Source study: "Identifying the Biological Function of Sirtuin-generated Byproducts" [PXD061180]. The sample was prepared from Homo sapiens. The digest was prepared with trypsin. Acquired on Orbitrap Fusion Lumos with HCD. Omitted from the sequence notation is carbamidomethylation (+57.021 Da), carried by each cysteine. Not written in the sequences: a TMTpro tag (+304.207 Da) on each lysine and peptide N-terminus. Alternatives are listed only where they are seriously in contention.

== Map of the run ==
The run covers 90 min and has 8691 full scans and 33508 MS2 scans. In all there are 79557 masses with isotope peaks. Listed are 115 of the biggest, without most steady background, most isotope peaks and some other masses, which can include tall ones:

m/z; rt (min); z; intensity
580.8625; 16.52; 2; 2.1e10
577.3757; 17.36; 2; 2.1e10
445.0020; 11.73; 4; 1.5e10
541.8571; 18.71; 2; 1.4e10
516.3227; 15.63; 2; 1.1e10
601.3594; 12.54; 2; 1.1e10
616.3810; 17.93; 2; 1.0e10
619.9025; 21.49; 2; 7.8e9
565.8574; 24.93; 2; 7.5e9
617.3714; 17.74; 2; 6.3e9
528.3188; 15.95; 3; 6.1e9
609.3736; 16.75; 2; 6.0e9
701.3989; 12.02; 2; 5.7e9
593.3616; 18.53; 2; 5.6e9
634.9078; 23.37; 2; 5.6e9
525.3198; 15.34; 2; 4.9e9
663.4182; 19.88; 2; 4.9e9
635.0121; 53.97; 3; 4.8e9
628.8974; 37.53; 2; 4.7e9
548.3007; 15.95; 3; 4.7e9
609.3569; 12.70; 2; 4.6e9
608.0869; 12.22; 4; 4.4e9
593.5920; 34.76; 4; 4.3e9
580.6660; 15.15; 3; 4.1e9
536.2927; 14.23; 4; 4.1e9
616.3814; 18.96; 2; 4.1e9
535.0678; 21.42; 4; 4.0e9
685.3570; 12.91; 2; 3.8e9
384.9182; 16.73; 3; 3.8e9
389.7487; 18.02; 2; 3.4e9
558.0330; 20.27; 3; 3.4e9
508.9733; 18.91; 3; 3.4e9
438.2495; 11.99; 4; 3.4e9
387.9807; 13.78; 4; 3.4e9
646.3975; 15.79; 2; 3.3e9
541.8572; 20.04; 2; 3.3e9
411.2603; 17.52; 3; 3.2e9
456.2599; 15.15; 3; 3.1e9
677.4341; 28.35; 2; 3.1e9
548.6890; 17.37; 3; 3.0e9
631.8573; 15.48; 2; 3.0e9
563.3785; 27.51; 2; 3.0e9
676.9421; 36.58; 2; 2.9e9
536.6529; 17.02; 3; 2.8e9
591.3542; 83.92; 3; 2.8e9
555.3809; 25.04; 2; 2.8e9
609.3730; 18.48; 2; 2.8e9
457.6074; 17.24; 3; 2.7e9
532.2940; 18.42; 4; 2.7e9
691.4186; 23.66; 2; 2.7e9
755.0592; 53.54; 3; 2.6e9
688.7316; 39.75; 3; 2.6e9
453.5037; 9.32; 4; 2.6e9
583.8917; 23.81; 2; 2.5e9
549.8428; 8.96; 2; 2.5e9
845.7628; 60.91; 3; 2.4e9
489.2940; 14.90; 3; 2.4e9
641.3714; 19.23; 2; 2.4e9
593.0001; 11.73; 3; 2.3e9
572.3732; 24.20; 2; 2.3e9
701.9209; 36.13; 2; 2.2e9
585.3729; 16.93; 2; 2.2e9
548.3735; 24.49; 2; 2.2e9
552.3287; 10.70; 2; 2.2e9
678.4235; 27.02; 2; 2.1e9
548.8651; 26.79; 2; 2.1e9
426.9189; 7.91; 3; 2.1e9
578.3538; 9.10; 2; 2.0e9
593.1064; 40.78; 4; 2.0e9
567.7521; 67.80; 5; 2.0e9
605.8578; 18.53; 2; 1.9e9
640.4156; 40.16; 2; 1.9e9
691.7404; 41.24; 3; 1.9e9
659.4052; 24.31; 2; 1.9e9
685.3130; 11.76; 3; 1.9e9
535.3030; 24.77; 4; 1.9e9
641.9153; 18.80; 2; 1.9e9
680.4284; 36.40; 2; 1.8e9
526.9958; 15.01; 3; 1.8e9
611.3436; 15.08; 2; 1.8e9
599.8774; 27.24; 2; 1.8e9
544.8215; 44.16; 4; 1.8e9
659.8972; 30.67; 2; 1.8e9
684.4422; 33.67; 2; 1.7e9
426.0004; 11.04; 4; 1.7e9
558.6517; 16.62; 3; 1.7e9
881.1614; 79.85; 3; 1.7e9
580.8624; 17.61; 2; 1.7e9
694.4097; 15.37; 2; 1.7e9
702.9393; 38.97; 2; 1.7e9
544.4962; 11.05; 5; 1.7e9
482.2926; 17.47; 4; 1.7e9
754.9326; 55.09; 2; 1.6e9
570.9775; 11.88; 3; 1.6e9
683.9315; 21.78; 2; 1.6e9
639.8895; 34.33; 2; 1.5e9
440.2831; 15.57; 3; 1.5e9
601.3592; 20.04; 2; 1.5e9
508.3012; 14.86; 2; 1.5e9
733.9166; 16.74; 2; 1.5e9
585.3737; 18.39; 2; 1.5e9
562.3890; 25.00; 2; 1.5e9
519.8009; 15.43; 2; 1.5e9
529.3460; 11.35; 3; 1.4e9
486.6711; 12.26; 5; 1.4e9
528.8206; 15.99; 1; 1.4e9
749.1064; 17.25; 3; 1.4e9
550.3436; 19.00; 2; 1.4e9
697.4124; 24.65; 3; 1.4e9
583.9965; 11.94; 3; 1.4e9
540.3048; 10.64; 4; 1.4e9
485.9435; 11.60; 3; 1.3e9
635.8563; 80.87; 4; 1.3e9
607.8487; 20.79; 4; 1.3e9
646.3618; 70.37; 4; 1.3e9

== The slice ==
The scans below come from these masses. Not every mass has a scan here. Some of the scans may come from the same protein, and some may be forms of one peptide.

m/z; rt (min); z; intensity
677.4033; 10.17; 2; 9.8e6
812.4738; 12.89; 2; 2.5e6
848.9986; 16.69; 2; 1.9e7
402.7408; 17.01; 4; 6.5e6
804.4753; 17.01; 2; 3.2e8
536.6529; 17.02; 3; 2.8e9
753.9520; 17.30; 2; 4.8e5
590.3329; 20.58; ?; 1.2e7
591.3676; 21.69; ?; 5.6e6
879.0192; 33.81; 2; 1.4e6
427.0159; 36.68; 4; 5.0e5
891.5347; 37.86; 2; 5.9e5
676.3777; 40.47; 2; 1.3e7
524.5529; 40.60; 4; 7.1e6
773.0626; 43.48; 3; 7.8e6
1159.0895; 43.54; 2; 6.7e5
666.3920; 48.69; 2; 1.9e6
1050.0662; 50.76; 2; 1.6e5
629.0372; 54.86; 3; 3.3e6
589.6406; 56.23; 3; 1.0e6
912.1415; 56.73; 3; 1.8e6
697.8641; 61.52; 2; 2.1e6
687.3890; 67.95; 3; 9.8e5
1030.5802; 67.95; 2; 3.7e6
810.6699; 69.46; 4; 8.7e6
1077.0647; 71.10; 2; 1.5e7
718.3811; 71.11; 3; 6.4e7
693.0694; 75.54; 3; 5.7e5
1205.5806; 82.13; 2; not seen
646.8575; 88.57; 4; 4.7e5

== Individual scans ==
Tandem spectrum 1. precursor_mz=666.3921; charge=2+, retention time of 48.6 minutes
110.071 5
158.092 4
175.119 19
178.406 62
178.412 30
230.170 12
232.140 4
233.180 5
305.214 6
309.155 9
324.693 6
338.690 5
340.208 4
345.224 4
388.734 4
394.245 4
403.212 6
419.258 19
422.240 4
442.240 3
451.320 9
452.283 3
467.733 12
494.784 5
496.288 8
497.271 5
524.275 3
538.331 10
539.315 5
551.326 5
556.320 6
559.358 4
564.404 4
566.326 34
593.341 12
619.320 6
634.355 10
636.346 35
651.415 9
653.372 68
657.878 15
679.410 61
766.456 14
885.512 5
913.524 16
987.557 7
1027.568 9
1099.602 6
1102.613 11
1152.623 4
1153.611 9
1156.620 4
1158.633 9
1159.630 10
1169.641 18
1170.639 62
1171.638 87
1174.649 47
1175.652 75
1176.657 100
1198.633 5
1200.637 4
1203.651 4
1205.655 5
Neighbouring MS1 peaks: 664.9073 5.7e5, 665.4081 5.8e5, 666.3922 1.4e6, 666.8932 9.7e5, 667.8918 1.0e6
What each peak is:
y1: 175.119
y2: 232.140
y3: 345.224
y5: 556.320
y6: 653.372
y7: 766.456
y8: 913.524
b1: 419.258
b2: 566.326
b3: 679.410
b6: 987.557
y1-NH3: 158.092
y4-NH3: 442.240
y6-NH3: 636.346
a2: 538.331
a3: 651.415
p-NH3²⁺: 657.878
int(PPN): 309.155
int(LPPN): 422.240
intact tag: 305.214
ID: NFLPPNLGR
Certainty: 0.99

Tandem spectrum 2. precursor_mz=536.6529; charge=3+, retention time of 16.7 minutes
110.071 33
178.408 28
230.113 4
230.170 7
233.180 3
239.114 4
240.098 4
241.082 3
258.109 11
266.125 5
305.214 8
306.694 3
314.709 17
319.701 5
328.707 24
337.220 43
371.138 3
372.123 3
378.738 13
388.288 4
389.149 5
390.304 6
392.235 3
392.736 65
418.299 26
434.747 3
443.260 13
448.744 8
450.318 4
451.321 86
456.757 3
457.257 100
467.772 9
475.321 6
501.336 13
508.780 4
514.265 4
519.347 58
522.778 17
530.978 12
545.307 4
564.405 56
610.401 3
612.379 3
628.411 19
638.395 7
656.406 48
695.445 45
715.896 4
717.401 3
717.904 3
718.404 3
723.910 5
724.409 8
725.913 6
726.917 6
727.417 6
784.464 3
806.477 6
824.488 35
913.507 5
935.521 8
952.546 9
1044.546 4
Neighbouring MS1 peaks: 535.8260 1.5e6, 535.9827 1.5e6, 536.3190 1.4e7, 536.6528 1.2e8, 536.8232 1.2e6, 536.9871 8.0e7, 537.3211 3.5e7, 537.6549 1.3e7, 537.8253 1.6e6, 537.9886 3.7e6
What each peak is:
y1: 451.321
y2: 564.405
y3: 695.445
y4: 824.488
y5: 952.546
y6²⁺: 545.307
b1: 418.299
b2: 519.347
b3: 656.406
b3²⁺: 328.707
b4: 784.464
b4²⁺: 392.736
b5: 913.507
b5²⁺: 457.257
b6: 1044.546
b6²⁺: 522.778
y4-H2O: 806.477
y5-NH3: 935.521
y5-H2O²⁺: 467.772
b2-H2O: 501.336
b3-H2O: 638.395
b3-H2O²⁺: 319.701
b5-NH3²⁺: 448.744
b6-NH3²⁺: 514.265
a1: 390.304
a3: 628.411
p-NH3³⁺: 530.978
int(QE-CO): 230.113
int(TH): 239.114
int(QE-H2O): 240.098
int(QE): 258.109
int(HQ): 266.125
int(QEM-H2O): 371.138
int(QEM): 389.149
imm. H: 110.071
intact tag: 305.214
ID: ITHQEMIK
Certainty: 0.99

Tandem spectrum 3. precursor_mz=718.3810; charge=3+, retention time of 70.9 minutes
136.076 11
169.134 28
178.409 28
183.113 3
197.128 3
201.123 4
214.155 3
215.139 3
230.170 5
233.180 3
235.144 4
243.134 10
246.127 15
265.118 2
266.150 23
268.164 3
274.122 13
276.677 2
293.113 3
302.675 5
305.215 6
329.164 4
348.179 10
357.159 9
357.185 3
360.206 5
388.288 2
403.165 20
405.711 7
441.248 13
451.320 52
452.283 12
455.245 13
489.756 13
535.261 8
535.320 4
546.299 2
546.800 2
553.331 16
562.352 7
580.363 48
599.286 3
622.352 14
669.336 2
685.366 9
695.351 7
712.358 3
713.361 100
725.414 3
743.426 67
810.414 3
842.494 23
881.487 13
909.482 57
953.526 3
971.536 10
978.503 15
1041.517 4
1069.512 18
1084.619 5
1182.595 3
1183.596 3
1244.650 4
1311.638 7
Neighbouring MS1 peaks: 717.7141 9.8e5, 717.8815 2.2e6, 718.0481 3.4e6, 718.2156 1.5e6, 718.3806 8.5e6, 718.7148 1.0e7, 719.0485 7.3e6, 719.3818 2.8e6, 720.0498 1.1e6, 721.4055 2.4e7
What each peak is:
y1: 451.320
y2: 580.363
y3: 743.426
y4: 842.494
y5: 971.536
y6: 1084.619
y7: 1244.650
b1: 452.283
b2: 553.331
b3: 713.361
b4: 810.414
b5: 909.482
b6: 1069.512
b7: 1182.595
b8: 1311.638
y2-H2O: 562.352
y3-H2O: 725.414
y5-H2O: 953.526
b2-H2O: 535.320
b3-H2O: 695.351
a3: 685.366
a5: 881.487
a6: 1041.517
int(PV-CO): 169.134
int(PV): 197.128
int(LE-CO): 215.139
int(LE): 243.134
int(CL-CO): 246.127
int(YE-CO): 265.118
int(CL): 274.122
int(YE): 293.113
int(CPV): 357.159
int(CLE): 403.165
int(PVCLE): 599.286
imm. Y: 136.076
intact tag: 305.215
b7+i: 1183.596
ID: FTCPVCLEVYEK
Certainty: 0.99

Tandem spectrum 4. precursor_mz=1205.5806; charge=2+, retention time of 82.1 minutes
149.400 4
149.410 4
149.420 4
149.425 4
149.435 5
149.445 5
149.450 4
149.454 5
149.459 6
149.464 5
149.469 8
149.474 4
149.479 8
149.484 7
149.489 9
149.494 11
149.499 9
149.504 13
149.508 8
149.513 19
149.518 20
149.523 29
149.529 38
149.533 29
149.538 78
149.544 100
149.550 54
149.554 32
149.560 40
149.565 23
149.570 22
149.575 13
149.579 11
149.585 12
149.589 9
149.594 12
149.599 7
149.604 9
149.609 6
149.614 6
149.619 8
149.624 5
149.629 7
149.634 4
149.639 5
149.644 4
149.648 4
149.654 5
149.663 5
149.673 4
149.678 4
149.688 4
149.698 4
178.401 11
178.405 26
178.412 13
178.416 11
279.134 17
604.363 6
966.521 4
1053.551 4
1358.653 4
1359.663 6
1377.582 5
What each peak is:
y2: 279.134
b3: 604.363
b7: 966.521
b8: 1053.551
b11: 1358.653
b11+i: 1359.663
ID: LADFGSASM(ox)ASPANSFVGTPY
Certainty: 0.60
Also possible: something else (confidence 0.40)

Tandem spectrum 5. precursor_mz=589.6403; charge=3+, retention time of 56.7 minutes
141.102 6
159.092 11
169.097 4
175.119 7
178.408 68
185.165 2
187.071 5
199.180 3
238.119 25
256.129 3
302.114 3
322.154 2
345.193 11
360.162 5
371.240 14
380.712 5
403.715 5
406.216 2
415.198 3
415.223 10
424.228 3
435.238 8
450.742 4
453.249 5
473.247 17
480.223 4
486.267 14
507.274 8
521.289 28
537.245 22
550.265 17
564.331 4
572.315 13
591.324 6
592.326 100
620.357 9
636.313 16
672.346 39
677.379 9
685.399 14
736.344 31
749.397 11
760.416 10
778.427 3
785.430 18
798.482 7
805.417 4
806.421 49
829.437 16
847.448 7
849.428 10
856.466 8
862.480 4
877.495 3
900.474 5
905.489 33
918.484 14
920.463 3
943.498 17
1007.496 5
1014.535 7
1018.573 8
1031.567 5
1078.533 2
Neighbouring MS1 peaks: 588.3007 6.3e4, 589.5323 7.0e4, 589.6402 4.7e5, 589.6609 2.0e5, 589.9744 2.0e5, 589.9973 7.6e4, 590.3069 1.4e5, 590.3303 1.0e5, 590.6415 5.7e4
What each peak is:
y1: 175.119
y2: 322.154
y3: 435.238
y4: 550.265
y5: 736.344
y6: 849.428
y7: 920.463
y8: 1007.496
y9: 1078.533
b2: 521.289
b3: 592.326
b5: 760.416
b6: 847.448
b7: 918.484
b8: 1031.567
y3-CH4SO: 371.240
y4-CH4SO: 486.267
y5-CH4SO: 672.346
y5-NH3²⁺: 360.162
y6-CH4SO: 785.430
y7-CH4SO: 856.466
y8-CH4SO: 943.498
y9-CH4SO: 1014.535
b6-H2O: 829.437
b7-H2O: 900.474
a3: 564.331
int(PAS-H2O): 238.119
int(PAS): 256.129
int(LWD): 415.198
imm. W: 159.092
ID: TDAPASALWDIM(ox)R
Certainty: 0.99

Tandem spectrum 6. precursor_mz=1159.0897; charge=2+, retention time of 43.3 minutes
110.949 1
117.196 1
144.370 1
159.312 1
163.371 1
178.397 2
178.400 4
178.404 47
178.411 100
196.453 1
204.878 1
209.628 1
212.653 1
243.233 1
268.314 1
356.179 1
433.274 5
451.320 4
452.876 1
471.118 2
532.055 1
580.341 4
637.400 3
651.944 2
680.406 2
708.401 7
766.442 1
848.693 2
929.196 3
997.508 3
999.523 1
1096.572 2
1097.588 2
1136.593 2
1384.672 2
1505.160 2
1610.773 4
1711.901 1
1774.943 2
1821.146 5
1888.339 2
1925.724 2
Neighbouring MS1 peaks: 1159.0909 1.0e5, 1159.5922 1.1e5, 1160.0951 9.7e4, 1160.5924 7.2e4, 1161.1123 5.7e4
What each peak is:
y1: 451.320
y2: 637.400
y3: 766.442
y5: 997.508
y6: 1096.572
y8: 1384.672
b1: 433.274
b2: 580.341
b3: 708.401
a3: 680.406
ID: QFQPQCQVCAEWK
Certainty: 0.90

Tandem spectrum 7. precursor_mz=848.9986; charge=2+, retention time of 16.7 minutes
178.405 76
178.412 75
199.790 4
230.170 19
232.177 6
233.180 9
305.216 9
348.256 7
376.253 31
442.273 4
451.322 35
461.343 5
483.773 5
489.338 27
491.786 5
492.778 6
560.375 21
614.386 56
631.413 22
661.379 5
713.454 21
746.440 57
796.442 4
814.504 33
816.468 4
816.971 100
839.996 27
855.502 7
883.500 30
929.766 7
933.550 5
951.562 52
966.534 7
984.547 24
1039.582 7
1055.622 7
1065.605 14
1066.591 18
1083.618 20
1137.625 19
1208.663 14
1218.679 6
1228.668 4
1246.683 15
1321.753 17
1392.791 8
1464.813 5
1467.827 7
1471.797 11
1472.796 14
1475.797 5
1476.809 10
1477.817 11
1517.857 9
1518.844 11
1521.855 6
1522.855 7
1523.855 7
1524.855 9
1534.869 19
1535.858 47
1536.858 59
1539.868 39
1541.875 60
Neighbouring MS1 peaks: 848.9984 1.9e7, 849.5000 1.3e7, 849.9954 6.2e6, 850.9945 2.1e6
What each peak is:
y1: 451.322
y2: 614.386
y3: 713.454
y4: 814.504
y5: 951.562
y6: 1066.591
y7: 1137.625
y8: 1208.663
y9: 1321.753
y9²⁺: 661.379
b1: 376.253
b2: 489.338
b3: 560.375
b4: 631.413
b5: 746.440
b6: 883.500
b7: 984.547
b7²⁺: 492.778
b8: 1083.618
b9: 1246.683
y5-H2O: 933.550
b7-H2O: 966.534
b7-H2O²⁺: 483.773
b8-H2O: 1065.605
b9-H2O: 1228.668
a1: 348.256
a2: 461.343
a6: 855.502
a8: 1055.622
a9: 1218.679
p-H2O²⁺: 839.996
intact tag: 305.216
ID: ALAADHTVYK
Certainty: 0.99

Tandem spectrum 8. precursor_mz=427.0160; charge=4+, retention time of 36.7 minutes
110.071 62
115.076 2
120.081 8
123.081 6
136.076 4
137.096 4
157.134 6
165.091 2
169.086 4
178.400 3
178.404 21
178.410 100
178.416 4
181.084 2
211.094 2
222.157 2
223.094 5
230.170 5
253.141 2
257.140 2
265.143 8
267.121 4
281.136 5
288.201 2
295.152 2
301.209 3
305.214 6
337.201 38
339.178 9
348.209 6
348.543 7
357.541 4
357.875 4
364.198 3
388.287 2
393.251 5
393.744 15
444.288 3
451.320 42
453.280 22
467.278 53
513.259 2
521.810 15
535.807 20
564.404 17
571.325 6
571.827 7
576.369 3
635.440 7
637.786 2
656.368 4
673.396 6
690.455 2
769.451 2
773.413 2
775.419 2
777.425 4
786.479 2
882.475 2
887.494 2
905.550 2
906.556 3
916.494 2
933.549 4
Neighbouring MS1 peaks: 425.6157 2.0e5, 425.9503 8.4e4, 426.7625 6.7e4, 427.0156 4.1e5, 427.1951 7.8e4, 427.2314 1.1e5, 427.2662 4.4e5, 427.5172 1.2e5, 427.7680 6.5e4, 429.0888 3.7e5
What each peak is:
y1: 451.320
y2: 564.404
y3: 635.440
b3: 673.396
b3²⁺: 337.201
b4: 786.479
b4²⁺: 393.744
b5: 933.549
b5²⁺: 467.278
b6²⁺: 535.807
b6³⁺: 357.541
b7²⁺: 571.325
b3-NH3: 656.368
b4-NH3: 769.451
a5: 905.550
imm. H: 110.071
imm. F: 120.081
intact tag: 305.214
b6³⁺+i: 357.875
b7²⁺+i: 571.827
ID: RPDIFHALK
Certainty: 0.95

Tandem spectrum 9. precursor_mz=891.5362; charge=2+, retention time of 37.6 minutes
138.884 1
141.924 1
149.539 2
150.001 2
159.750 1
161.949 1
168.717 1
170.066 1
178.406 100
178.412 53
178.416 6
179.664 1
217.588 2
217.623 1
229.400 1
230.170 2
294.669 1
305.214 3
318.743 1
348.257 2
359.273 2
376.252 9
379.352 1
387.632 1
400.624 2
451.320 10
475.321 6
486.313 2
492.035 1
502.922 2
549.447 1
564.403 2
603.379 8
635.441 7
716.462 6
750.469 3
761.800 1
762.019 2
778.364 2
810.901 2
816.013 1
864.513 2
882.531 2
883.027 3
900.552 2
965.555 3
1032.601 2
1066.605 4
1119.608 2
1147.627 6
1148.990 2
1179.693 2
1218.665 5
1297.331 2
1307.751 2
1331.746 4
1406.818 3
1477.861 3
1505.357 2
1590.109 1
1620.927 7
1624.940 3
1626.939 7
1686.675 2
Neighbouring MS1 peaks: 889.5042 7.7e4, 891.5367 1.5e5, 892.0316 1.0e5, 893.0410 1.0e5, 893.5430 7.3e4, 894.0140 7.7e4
What each peak is:
y1: 451.320
y2: 564.403
y3: 635.441
y4: 750.469
y5: 864.513
y6: 965.555
y7: 1066.605
y8: 1179.693
y9: 1307.751
y10: 1406.818
b1: 376.252
b2: 475.321
b3: 603.379
b4: 716.462
b7: 1032.601
b8: 1147.627
b9: 1218.665
b10: 1331.746
b6-H2O: 900.552
a1: 348.257
p-H2O²⁺: 882.531
p-NH3²⁺: 883.027
intact tag: 305.214
ID: AVQLTTNDAIK
Certainty: 0.99

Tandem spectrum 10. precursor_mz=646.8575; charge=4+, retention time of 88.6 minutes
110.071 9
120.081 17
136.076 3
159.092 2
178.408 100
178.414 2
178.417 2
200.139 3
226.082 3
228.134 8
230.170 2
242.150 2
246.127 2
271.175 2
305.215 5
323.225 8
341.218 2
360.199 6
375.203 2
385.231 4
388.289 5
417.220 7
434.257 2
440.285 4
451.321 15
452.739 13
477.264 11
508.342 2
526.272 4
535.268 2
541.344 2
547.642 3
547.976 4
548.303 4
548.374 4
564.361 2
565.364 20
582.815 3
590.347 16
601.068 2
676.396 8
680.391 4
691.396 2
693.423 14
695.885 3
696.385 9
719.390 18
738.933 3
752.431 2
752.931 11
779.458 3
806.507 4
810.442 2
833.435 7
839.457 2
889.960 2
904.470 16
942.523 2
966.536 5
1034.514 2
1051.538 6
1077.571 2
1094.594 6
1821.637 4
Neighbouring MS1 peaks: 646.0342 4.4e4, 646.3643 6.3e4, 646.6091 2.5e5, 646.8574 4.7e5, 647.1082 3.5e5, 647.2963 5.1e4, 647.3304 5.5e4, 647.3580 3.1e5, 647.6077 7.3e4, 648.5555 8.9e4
What each peak is:
y1: 451.321
y2: 565.364
y3: 693.423
y4: 806.507
y5: 966.536
y6: 1094.594
b2: 477.264
b3: 590.347
b4: 719.390
b5: 833.435
b6: 904.470
b7: 1051.538
y3-NH3: 676.396
y6-NH3: 1077.571
b7-NH3: 1034.514
a4: 691.396
int(LNL): 341.218
int(FLN): 375.203
int(LNLV): 440.285
imm. F: 120.081
intact tag: 305.215
ID: GDLENAFLNLVQCIQNK
Certainty: 0.99

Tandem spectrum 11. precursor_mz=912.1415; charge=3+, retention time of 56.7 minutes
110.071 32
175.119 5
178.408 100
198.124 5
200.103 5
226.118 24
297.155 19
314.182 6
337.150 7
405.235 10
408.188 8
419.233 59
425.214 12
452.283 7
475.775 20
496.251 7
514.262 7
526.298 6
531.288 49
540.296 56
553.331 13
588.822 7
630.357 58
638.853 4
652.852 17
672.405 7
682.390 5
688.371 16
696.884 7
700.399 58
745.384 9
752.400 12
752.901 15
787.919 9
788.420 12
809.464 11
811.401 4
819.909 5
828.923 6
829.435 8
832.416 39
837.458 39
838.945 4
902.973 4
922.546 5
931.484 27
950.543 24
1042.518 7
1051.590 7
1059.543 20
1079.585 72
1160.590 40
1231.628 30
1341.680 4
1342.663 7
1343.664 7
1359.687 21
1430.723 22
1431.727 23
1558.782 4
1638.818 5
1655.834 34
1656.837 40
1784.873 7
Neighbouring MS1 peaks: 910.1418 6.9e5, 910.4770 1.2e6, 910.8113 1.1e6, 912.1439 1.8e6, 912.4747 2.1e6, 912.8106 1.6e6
What each peak is:
y1: 175.119
y5: 531.288
y6: 630.357
y7: 745.384
y8: 832.416
y9: 931.484
y10: 1059.543
y11: 1160.590
y12: 1231.628
y13: 1359.687
y14: 1430.723
y15: 1558.782
y16: 1655.834
y17: 1784.873
b1: 452.283
b2: 553.331
b3: 700.399
b4: 837.458
b4²⁺: 419.233
b5: 950.543
b5²⁺: 475.775
b6: 1079.585
b6²⁺: 540.296
b7²⁺: 588.822
b8²⁺: 652.852
b9²⁺: 688.371
b10²⁺: 752.400
b11²⁺: 787.919
y5-NH3: 514.262
y10-NH3: 1042.518
y13-H2O: 1341.680
y13-NH3: 1342.663
y16-NH3: 1638.818
y16-NH3²⁺: 819.909
b3-H2O: 682.390
b12-H2O²⁺: 829.435
a3: 672.405
a4: 809.464
a5: 922.546
a6: 1051.590
int(PQ-CO): 198.124
int(QA): 200.103
int(PQ): 226.118
int(PQA): 297.155
int(PQAQ): 425.214
int(PQAQA): 496.251
imm. H: 110.071
b10²⁺+i: 752.901
b11²⁺+i: 788.420
y13-NH3+i: 1343.664
y14+i: 1431.727
y16+i: 1656.837
ID: FTFHLEPQAQATQVSDVPATSR
Certainty: 0.99

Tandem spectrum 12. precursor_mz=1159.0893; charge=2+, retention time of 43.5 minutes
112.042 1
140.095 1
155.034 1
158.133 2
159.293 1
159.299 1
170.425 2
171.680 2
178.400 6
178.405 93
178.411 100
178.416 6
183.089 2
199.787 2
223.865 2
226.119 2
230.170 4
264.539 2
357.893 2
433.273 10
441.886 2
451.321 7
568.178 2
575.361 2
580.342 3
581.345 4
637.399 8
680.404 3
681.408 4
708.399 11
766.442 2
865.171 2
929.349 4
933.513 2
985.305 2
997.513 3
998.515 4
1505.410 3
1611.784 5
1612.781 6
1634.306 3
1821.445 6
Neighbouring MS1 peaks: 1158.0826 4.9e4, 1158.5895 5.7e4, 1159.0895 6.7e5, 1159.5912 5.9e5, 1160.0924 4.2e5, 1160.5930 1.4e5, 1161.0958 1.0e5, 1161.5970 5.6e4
The same precursor as scan 6 and at about the same time. Recurring here: scan 6's b1, b2, b3, y1, y2, y3 and y5.
What each peak is:
y1: 451.321
y2: 637.399
y3: 766.442
y5: 997.513
b1: 433.273
b2: 580.342
b3: 708.399
b5: 933.513
a3: 680.404
ID: QFQPQCQVCAEWK
Certainty: 0.99

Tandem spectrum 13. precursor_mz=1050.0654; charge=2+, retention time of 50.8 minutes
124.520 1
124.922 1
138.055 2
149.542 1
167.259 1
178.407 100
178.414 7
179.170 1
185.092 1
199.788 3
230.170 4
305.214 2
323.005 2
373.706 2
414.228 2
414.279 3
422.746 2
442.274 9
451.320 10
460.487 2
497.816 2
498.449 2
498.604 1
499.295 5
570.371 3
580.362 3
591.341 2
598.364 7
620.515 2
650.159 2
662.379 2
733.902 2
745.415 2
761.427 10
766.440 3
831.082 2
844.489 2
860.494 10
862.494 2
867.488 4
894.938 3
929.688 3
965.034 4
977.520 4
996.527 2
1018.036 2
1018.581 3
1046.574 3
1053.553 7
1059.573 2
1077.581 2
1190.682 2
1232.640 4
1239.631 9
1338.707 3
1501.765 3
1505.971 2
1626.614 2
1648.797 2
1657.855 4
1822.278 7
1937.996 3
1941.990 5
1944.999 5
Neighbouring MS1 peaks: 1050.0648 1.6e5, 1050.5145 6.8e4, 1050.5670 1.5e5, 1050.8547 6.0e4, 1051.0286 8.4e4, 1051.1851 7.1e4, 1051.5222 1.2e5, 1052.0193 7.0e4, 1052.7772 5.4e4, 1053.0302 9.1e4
What each peak is:
y1: 451.320
y2: 580.362
y3: 766.440
y4: 867.488
y5: 996.527
y6: 1053.553
y7: 1239.631
y8: 1338.707
y9: 1501.765
y11: 1657.855
b1: 442.274
b2: 499.295
b3: 598.364
b4: 761.427
b5: 860.494
b6: 1046.574
b8: 1232.640
b11: 1648.797
a1: 414.279
a3: 570.371
a6: 1018.581
intact tag: 305.214
ID: HGVYVWGETWEK
Certainty: 0.99

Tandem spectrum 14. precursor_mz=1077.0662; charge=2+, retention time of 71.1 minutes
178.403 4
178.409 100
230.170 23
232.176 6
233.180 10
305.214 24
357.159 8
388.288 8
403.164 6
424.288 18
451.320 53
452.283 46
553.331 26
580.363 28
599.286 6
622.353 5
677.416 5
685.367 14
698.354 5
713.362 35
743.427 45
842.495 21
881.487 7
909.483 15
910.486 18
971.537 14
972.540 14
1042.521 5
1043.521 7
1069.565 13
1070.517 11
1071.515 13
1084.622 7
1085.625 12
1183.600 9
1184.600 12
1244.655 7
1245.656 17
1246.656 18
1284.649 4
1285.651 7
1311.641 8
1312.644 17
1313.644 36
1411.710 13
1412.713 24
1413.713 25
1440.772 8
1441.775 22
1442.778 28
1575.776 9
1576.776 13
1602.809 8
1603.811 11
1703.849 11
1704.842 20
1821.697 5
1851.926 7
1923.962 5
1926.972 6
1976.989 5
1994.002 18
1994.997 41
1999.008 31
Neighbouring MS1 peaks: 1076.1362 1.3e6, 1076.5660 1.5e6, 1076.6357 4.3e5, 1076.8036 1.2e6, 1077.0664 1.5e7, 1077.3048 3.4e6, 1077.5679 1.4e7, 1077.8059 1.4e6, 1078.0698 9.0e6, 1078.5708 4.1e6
Same neutral mass as scan 3, at another charge and at about the same time. Shared peaks include that scan's b8, y1, y2, y3, y4, y5, y6 and y7.
What each peak is:
y1: 451.320
y2: 580.363
y3: 743.427
y4: 842.495
y5: 971.537
y6: 1084.622
y7: 1244.655
y9: 1440.772
b1: 452.283
b2: 553.331
b3: 713.362
b5: 909.483
b8: 1311.641
a1: 424.288
a3: 685.367
a5: 881.487
int(CPV): 357.159
int(CLE): 403.164
int(PVCLE): 599.286
int(PVCLEV): 698.354
intact tag: 305.214
b5+i: 910.486
y5+i: 972.540
ID: FTCPVCLEVYEK
Certainty: 0.99

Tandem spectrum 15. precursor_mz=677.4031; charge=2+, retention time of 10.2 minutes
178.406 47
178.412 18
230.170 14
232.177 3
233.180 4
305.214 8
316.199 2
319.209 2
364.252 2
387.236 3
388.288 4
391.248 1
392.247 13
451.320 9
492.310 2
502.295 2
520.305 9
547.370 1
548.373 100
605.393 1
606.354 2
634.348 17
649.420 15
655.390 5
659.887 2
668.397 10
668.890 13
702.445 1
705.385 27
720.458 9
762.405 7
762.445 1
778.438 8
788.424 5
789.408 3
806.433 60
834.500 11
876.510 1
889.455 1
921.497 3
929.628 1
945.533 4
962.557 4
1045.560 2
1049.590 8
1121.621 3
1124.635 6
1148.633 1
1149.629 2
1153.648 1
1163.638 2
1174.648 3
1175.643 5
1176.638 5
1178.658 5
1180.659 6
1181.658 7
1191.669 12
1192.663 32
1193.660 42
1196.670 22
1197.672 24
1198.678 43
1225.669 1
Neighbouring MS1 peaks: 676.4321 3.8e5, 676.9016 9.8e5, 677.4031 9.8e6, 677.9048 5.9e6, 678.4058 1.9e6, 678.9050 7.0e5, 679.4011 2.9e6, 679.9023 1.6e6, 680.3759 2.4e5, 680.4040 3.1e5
What each peak is:
y1: 451.320
y2: 548.373
y3: 649.420
y4: 720.458
y5: 834.500
y6: 962.557
b1: 392.247
b2: 520.305
b3: 634.348
b4: 705.385
b5: 806.433
y4-H2O: 702.445
y6-NH3: 945.533
b2-H2O: 502.295
b5-H2O: 788.424
b5-NH3: 789.408
a1: 364.252
a2: 492.310
a3: 606.354
a5: 778.438
p-H2O²⁺: 668.397
p-NH3²⁺: 668.890
intact tag: 305.214
ID: SQNATPK
Certainty: 0.99

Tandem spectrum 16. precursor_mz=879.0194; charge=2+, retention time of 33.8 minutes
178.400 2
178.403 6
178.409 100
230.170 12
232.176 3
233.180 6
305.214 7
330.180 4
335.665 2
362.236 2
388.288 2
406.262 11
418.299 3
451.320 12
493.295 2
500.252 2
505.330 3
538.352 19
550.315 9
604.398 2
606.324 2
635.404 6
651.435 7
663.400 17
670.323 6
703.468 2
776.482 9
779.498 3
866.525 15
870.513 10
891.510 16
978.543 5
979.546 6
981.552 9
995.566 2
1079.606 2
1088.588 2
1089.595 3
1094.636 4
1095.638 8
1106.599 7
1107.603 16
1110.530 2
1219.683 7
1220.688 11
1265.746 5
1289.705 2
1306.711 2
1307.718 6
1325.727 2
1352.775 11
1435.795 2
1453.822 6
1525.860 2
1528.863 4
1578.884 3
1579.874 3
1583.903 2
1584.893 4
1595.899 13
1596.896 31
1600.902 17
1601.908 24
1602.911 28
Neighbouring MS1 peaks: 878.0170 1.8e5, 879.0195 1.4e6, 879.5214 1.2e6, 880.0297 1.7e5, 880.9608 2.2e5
What each peak is:
y1: 451.320
y2: 538.352
y3: 651.435
y4: 779.498
y5: 866.525
y6: 981.552
y7: 1094.636
b1: 406.262
b2: 493.295
b3: 550.315
b4: 663.400
b5: 776.482
b6: 891.510
b7: 978.543
b8: 1106.599
b9: 1219.683
b10: 1306.711
b8-H2O: 1088.588
a4: 635.404
intact tag: 305.214
ID: TSGIIDSQISK
Certainty: 0.99

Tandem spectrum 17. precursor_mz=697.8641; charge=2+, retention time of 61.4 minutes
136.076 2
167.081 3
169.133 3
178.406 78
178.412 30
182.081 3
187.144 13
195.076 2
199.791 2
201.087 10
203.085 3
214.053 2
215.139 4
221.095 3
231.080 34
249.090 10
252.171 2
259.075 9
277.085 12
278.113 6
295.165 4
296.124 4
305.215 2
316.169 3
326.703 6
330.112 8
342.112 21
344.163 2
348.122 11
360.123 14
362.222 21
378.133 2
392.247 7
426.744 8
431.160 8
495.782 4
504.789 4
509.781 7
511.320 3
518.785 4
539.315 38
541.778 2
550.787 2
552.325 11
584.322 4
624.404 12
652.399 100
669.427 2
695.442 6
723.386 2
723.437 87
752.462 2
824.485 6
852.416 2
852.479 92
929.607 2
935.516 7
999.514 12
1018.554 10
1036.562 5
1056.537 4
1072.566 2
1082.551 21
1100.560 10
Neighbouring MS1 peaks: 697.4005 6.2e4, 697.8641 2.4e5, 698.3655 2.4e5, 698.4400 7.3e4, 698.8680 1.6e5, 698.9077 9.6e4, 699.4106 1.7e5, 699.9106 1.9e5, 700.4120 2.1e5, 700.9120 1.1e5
What each peak is:
y1: 182.081
y2: 295.165
b1: 392.247
b2: 539.315
b3: 652.399
b4: 723.437
b5: 852.479
b6: 999.514
b7: 1100.560
b6-CH4SO: 935.516
b7-CH4SO: 1036.562
b7-H2O: 1082.551
a2: 511.320
a3: 624.404
a4: 695.442
a5: 824.485
a7: 1072.566
int(TI-CO): 187.144
int(AE): 201.087
int(TI): 215.139
int(M(ox)T-CO): 221.095
int(M(ox)T-H2O): 231.080
int(M(ox)T): 249.090
int(EM(ox)-H2O): 259.075
int(EM(ox)): 277.085
int(AEM(ox)-H2O): 330.112
int(AEM(ox)): 348.122
int(EM(ox)T-H2O): 360.123
int(EM(ox)T): 378.133
imm. Y: 136.076
intact tag: 305.215
ID: SFIAEM(ox)TIY
Certainty: 0.99

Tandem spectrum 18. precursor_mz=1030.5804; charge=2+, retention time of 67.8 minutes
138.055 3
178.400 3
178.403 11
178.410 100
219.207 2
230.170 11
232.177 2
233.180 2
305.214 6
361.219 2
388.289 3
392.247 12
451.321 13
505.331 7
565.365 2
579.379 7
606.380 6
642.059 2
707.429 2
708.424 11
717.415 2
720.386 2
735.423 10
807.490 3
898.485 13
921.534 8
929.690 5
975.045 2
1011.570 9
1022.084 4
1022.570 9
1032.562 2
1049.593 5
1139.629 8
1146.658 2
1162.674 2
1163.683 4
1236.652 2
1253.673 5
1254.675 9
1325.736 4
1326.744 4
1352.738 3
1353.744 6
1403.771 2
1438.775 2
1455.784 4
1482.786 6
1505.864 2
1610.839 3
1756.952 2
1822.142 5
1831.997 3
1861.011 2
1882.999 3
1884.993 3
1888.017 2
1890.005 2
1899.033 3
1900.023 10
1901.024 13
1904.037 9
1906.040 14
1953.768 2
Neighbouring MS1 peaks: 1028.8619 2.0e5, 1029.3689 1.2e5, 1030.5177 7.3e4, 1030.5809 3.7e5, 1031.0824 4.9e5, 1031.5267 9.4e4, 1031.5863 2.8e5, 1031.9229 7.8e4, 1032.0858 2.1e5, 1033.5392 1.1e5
What each peak is:
y1: 451.321
y2: 579.379
y3: 708.424
y4: 807.490
y5: 921.534
y6: 1049.593
y7: 1162.674
y8: 1325.736
b1: 392.247
b2: 505.331
b3: 606.380
b4: 735.423
b5: 898.485
b6: 1011.570
b7: 1139.629
b8: 1253.673
b9: 1352.738
y6-NH3: 1032.562
b4-H2O: 717.415
b8-NH3: 1236.652
a4: 707.429
intact tag: 305.214
y8+i: 1326.744
ID: SLTEYLQNVEQK
Certainty: 0.99

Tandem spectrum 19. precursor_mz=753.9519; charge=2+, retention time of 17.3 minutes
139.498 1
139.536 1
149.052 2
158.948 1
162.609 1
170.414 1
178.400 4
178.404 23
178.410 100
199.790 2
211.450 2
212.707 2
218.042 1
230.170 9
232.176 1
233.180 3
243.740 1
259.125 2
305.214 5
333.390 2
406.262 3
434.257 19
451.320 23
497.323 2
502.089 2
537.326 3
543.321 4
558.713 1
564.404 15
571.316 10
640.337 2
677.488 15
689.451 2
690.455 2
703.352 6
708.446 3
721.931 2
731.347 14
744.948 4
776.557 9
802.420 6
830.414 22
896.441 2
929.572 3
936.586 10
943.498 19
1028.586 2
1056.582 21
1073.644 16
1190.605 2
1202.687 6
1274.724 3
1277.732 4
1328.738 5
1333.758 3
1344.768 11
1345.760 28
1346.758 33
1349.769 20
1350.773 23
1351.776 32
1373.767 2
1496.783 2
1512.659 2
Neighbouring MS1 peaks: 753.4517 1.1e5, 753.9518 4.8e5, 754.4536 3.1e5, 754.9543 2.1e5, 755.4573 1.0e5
What each peak is:
y1: 451.320
y2: 564.404
y3: 677.488
y4: 776.557
y5: 936.586
y6: 1073.644
y6²⁺: 537.326
b1: 434.257
b2: 571.316
b3: 731.347
b4: 830.414
b5: 943.498
b6: 1056.582
a1: 406.262
a2: 543.321
a3: 703.352
a4: 802.420
a6: 1028.586
p-H2O²⁺: 744.948
intact tag: 305.214
ID: EHCVLLK
Certainty: 0.99

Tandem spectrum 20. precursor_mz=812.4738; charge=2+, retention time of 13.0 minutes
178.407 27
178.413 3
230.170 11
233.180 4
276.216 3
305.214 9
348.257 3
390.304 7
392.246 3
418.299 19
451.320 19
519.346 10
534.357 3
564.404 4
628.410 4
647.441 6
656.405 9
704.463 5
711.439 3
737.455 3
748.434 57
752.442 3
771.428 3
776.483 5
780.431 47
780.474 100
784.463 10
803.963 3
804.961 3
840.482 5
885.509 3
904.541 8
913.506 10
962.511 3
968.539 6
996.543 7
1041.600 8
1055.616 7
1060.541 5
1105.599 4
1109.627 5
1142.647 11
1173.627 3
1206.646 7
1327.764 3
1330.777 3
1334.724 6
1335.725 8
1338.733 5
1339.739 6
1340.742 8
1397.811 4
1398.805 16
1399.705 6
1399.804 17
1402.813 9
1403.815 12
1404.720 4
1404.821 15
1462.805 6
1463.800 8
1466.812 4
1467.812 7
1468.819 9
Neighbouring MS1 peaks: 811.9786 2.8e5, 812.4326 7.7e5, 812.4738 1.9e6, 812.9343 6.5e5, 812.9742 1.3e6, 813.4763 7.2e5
Compared with scan 2, this peptide measures about 16.00 Da heavier. The peaks in common include scan 2's b1, b2, b3, b4, b5, y1 and y2. Shifted by that mass: scan 2's b6 to 1060.541, y3 to 711.439, y4 to 840.482, y5 to 968.539.
What each peak is:
y1: 451.320
y2: 564.404
y3: 711.439
y4: 840.482
y5: 968.539
y6: 1105.599
y7: 1206.646
b1: 418.299
b2: 519.346
b3: 656.405
b4: 784.463
b5: 913.506
b6: 1060.541
b7: 1173.627
y3-CH4SO: 647.441
y4-CH4SO: 776.483
y5-CH4SO: 904.541
y6-CH4SO: 1041.600
y7-CH4SO: 1142.647
b6-CH4SO: 996.543
b7-CH4SO: 1109.627
a1: 390.304
a3: 628.410
a5: 885.509
p-CH4SO²⁺: 780.474
p-NH3²⁺: 803.963
intact tag: 305.214
ID: ITHQEM(ox)IK
Certainty: 0.99

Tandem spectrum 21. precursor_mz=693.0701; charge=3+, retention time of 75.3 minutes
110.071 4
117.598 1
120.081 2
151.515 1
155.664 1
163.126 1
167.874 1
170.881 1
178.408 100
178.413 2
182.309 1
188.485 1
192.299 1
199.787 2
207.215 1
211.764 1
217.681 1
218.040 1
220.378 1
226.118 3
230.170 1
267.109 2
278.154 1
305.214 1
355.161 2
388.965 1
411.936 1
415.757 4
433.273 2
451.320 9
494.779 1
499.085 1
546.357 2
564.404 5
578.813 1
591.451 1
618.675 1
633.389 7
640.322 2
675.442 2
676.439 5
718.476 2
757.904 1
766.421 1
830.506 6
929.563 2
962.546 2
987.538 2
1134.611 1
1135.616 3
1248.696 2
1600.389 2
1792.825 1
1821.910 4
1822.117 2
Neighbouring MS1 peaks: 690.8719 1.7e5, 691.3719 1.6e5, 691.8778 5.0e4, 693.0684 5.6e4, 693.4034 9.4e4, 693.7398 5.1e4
What each peak is:
y1: 451.320
y2: 564.404
y4: 830.506
y4²⁺: 415.757
y10²⁺: 766.421
b1: 433.273
b2: 546.357
b3: 633.389
b6: 987.538
b7: 1134.611
y3-H2O: 675.442
int(PQE): 355.161
imm. H: 110.071
imm. F: 120.081
intact tag: 305.214
ID: QISPQEFIHELK
Certainty: 0.99

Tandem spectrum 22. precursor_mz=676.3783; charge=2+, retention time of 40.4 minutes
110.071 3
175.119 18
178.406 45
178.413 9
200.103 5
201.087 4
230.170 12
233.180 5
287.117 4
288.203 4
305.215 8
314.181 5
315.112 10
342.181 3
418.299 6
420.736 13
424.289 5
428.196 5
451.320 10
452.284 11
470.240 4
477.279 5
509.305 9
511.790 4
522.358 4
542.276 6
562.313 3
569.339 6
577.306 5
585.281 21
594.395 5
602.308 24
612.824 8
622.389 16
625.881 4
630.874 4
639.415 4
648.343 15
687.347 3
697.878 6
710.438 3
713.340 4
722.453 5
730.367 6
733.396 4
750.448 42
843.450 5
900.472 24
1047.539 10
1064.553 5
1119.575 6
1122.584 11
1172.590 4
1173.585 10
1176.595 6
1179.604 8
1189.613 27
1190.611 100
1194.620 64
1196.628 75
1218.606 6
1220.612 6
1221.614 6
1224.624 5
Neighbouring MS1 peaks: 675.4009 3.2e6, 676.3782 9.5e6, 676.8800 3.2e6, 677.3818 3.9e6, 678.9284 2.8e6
What each peak is: no assignments
ID: none found

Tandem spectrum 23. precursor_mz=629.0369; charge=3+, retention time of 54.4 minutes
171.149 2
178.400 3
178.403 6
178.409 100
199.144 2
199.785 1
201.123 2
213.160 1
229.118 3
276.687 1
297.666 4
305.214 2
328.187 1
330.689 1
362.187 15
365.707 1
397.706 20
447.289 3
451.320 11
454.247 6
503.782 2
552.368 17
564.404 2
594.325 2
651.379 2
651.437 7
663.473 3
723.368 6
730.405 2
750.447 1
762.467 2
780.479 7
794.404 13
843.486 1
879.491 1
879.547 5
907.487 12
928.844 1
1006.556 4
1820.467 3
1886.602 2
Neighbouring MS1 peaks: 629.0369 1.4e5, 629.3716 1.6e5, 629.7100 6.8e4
What each peak is:
y1: 451.320
y2: 552.368
y2²⁺: 276.687
y3: 651.437
y4: 780.479
y5: 879.547
b2: 447.289
b3: 594.325
b4: 723.368
b5: 794.404
b6: 907.487
b7: 1006.556
y4-H2O: 762.467
b5-CH4SO: 730.405
b6-CH4SO: 843.486
a6: 879.491
int(VVE): 328.187
intact tag: 305.214
ID: AAM(ox)EALVVEVTK
Certainty: 0.99

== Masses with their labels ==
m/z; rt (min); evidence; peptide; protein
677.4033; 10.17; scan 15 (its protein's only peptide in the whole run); SQNATPK; MAGED1 (rests on one peptide)
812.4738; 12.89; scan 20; ITHQEM(ox)IK; APIP
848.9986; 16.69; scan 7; ALAADHTVYK; CRYZ
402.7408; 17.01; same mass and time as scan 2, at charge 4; ITHQEMIK; APIP
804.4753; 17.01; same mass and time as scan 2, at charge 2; ITHQEMIK; APIP
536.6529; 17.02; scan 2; ITHQEMIK; APIP
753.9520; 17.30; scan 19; EHCVLLK; MTRR
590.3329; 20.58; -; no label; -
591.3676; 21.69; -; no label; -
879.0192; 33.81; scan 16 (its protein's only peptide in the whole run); TSGIIDSQISK; STX3 (rests on one peptide)
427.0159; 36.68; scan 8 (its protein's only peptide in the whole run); RPDIFHALK; ANKS6 (rests on one peptide)
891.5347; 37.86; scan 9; AVQLTTNDAIK; MTRR
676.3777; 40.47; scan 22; no label; -
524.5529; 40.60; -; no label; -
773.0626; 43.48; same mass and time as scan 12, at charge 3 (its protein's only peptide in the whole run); QFQPQCQVCAEWK; CXorf38 (rests on one peptide)
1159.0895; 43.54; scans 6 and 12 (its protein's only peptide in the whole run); QFQPQCQVCAEWK; CXorf38 (rests on one peptide)
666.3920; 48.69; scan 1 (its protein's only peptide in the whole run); NFLPPNLGR; XPO4 (rests on one peptide)
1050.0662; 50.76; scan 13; HGVYVWGETWEK; APIP
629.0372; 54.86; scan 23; AAM(ox)EALVVEVTK; DHX9
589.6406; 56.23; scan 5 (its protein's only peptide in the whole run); TDAPASALWDIM(ox)R; TRMT1 (rests on one peptide)
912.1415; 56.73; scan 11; FTFHLEPQAQATQVSDVPATSR; CCDC22
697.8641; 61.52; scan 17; SFIAEM(ox)TIY; DHX9
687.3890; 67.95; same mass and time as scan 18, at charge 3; SLTEYLQNVEQK; KIF5B
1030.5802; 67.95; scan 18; SLTEYLQNVEQK; KIF5B
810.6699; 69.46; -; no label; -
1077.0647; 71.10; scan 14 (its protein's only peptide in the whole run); FTCPVCLEVYEK; RNF114 (rests on one peptide)
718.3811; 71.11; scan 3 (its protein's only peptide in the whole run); FTCPVCLEVYEK; RNF114 (rests on one peptide)
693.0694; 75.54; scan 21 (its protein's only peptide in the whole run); QISPQEFIHELK; DIAPH3 (rests on one peptide)
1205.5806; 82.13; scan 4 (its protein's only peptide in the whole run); LADFGSASM(ox)ASPANSFVGTPY (uncertain); TAOK3 (or a close relative), if the peptide is right (rests on one peptide)
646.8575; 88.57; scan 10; GDLENAFLNLVQCIQNK; ANXA2

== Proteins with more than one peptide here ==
- Scans 2, 13 and 20: 2 peptides of Methylthioribulose-1-phosphate dehydratase (APIP, Q96GX9). These scans cover residues 135-142 and 195-206 of its 242 residues.
- Scans 9 and 19: 2 peptides of Methionine synthase reductase (MTRR, Q9UBK8). These scans cover residues 281-291 and 338-344 of its 698 residues.
- Scans 17 and 23: 2 peptides of ATP-dependent RNA helicase A (DHX9, Q08211). These scans cover residues 210-218 and 1105-1116 of its 1270 residues.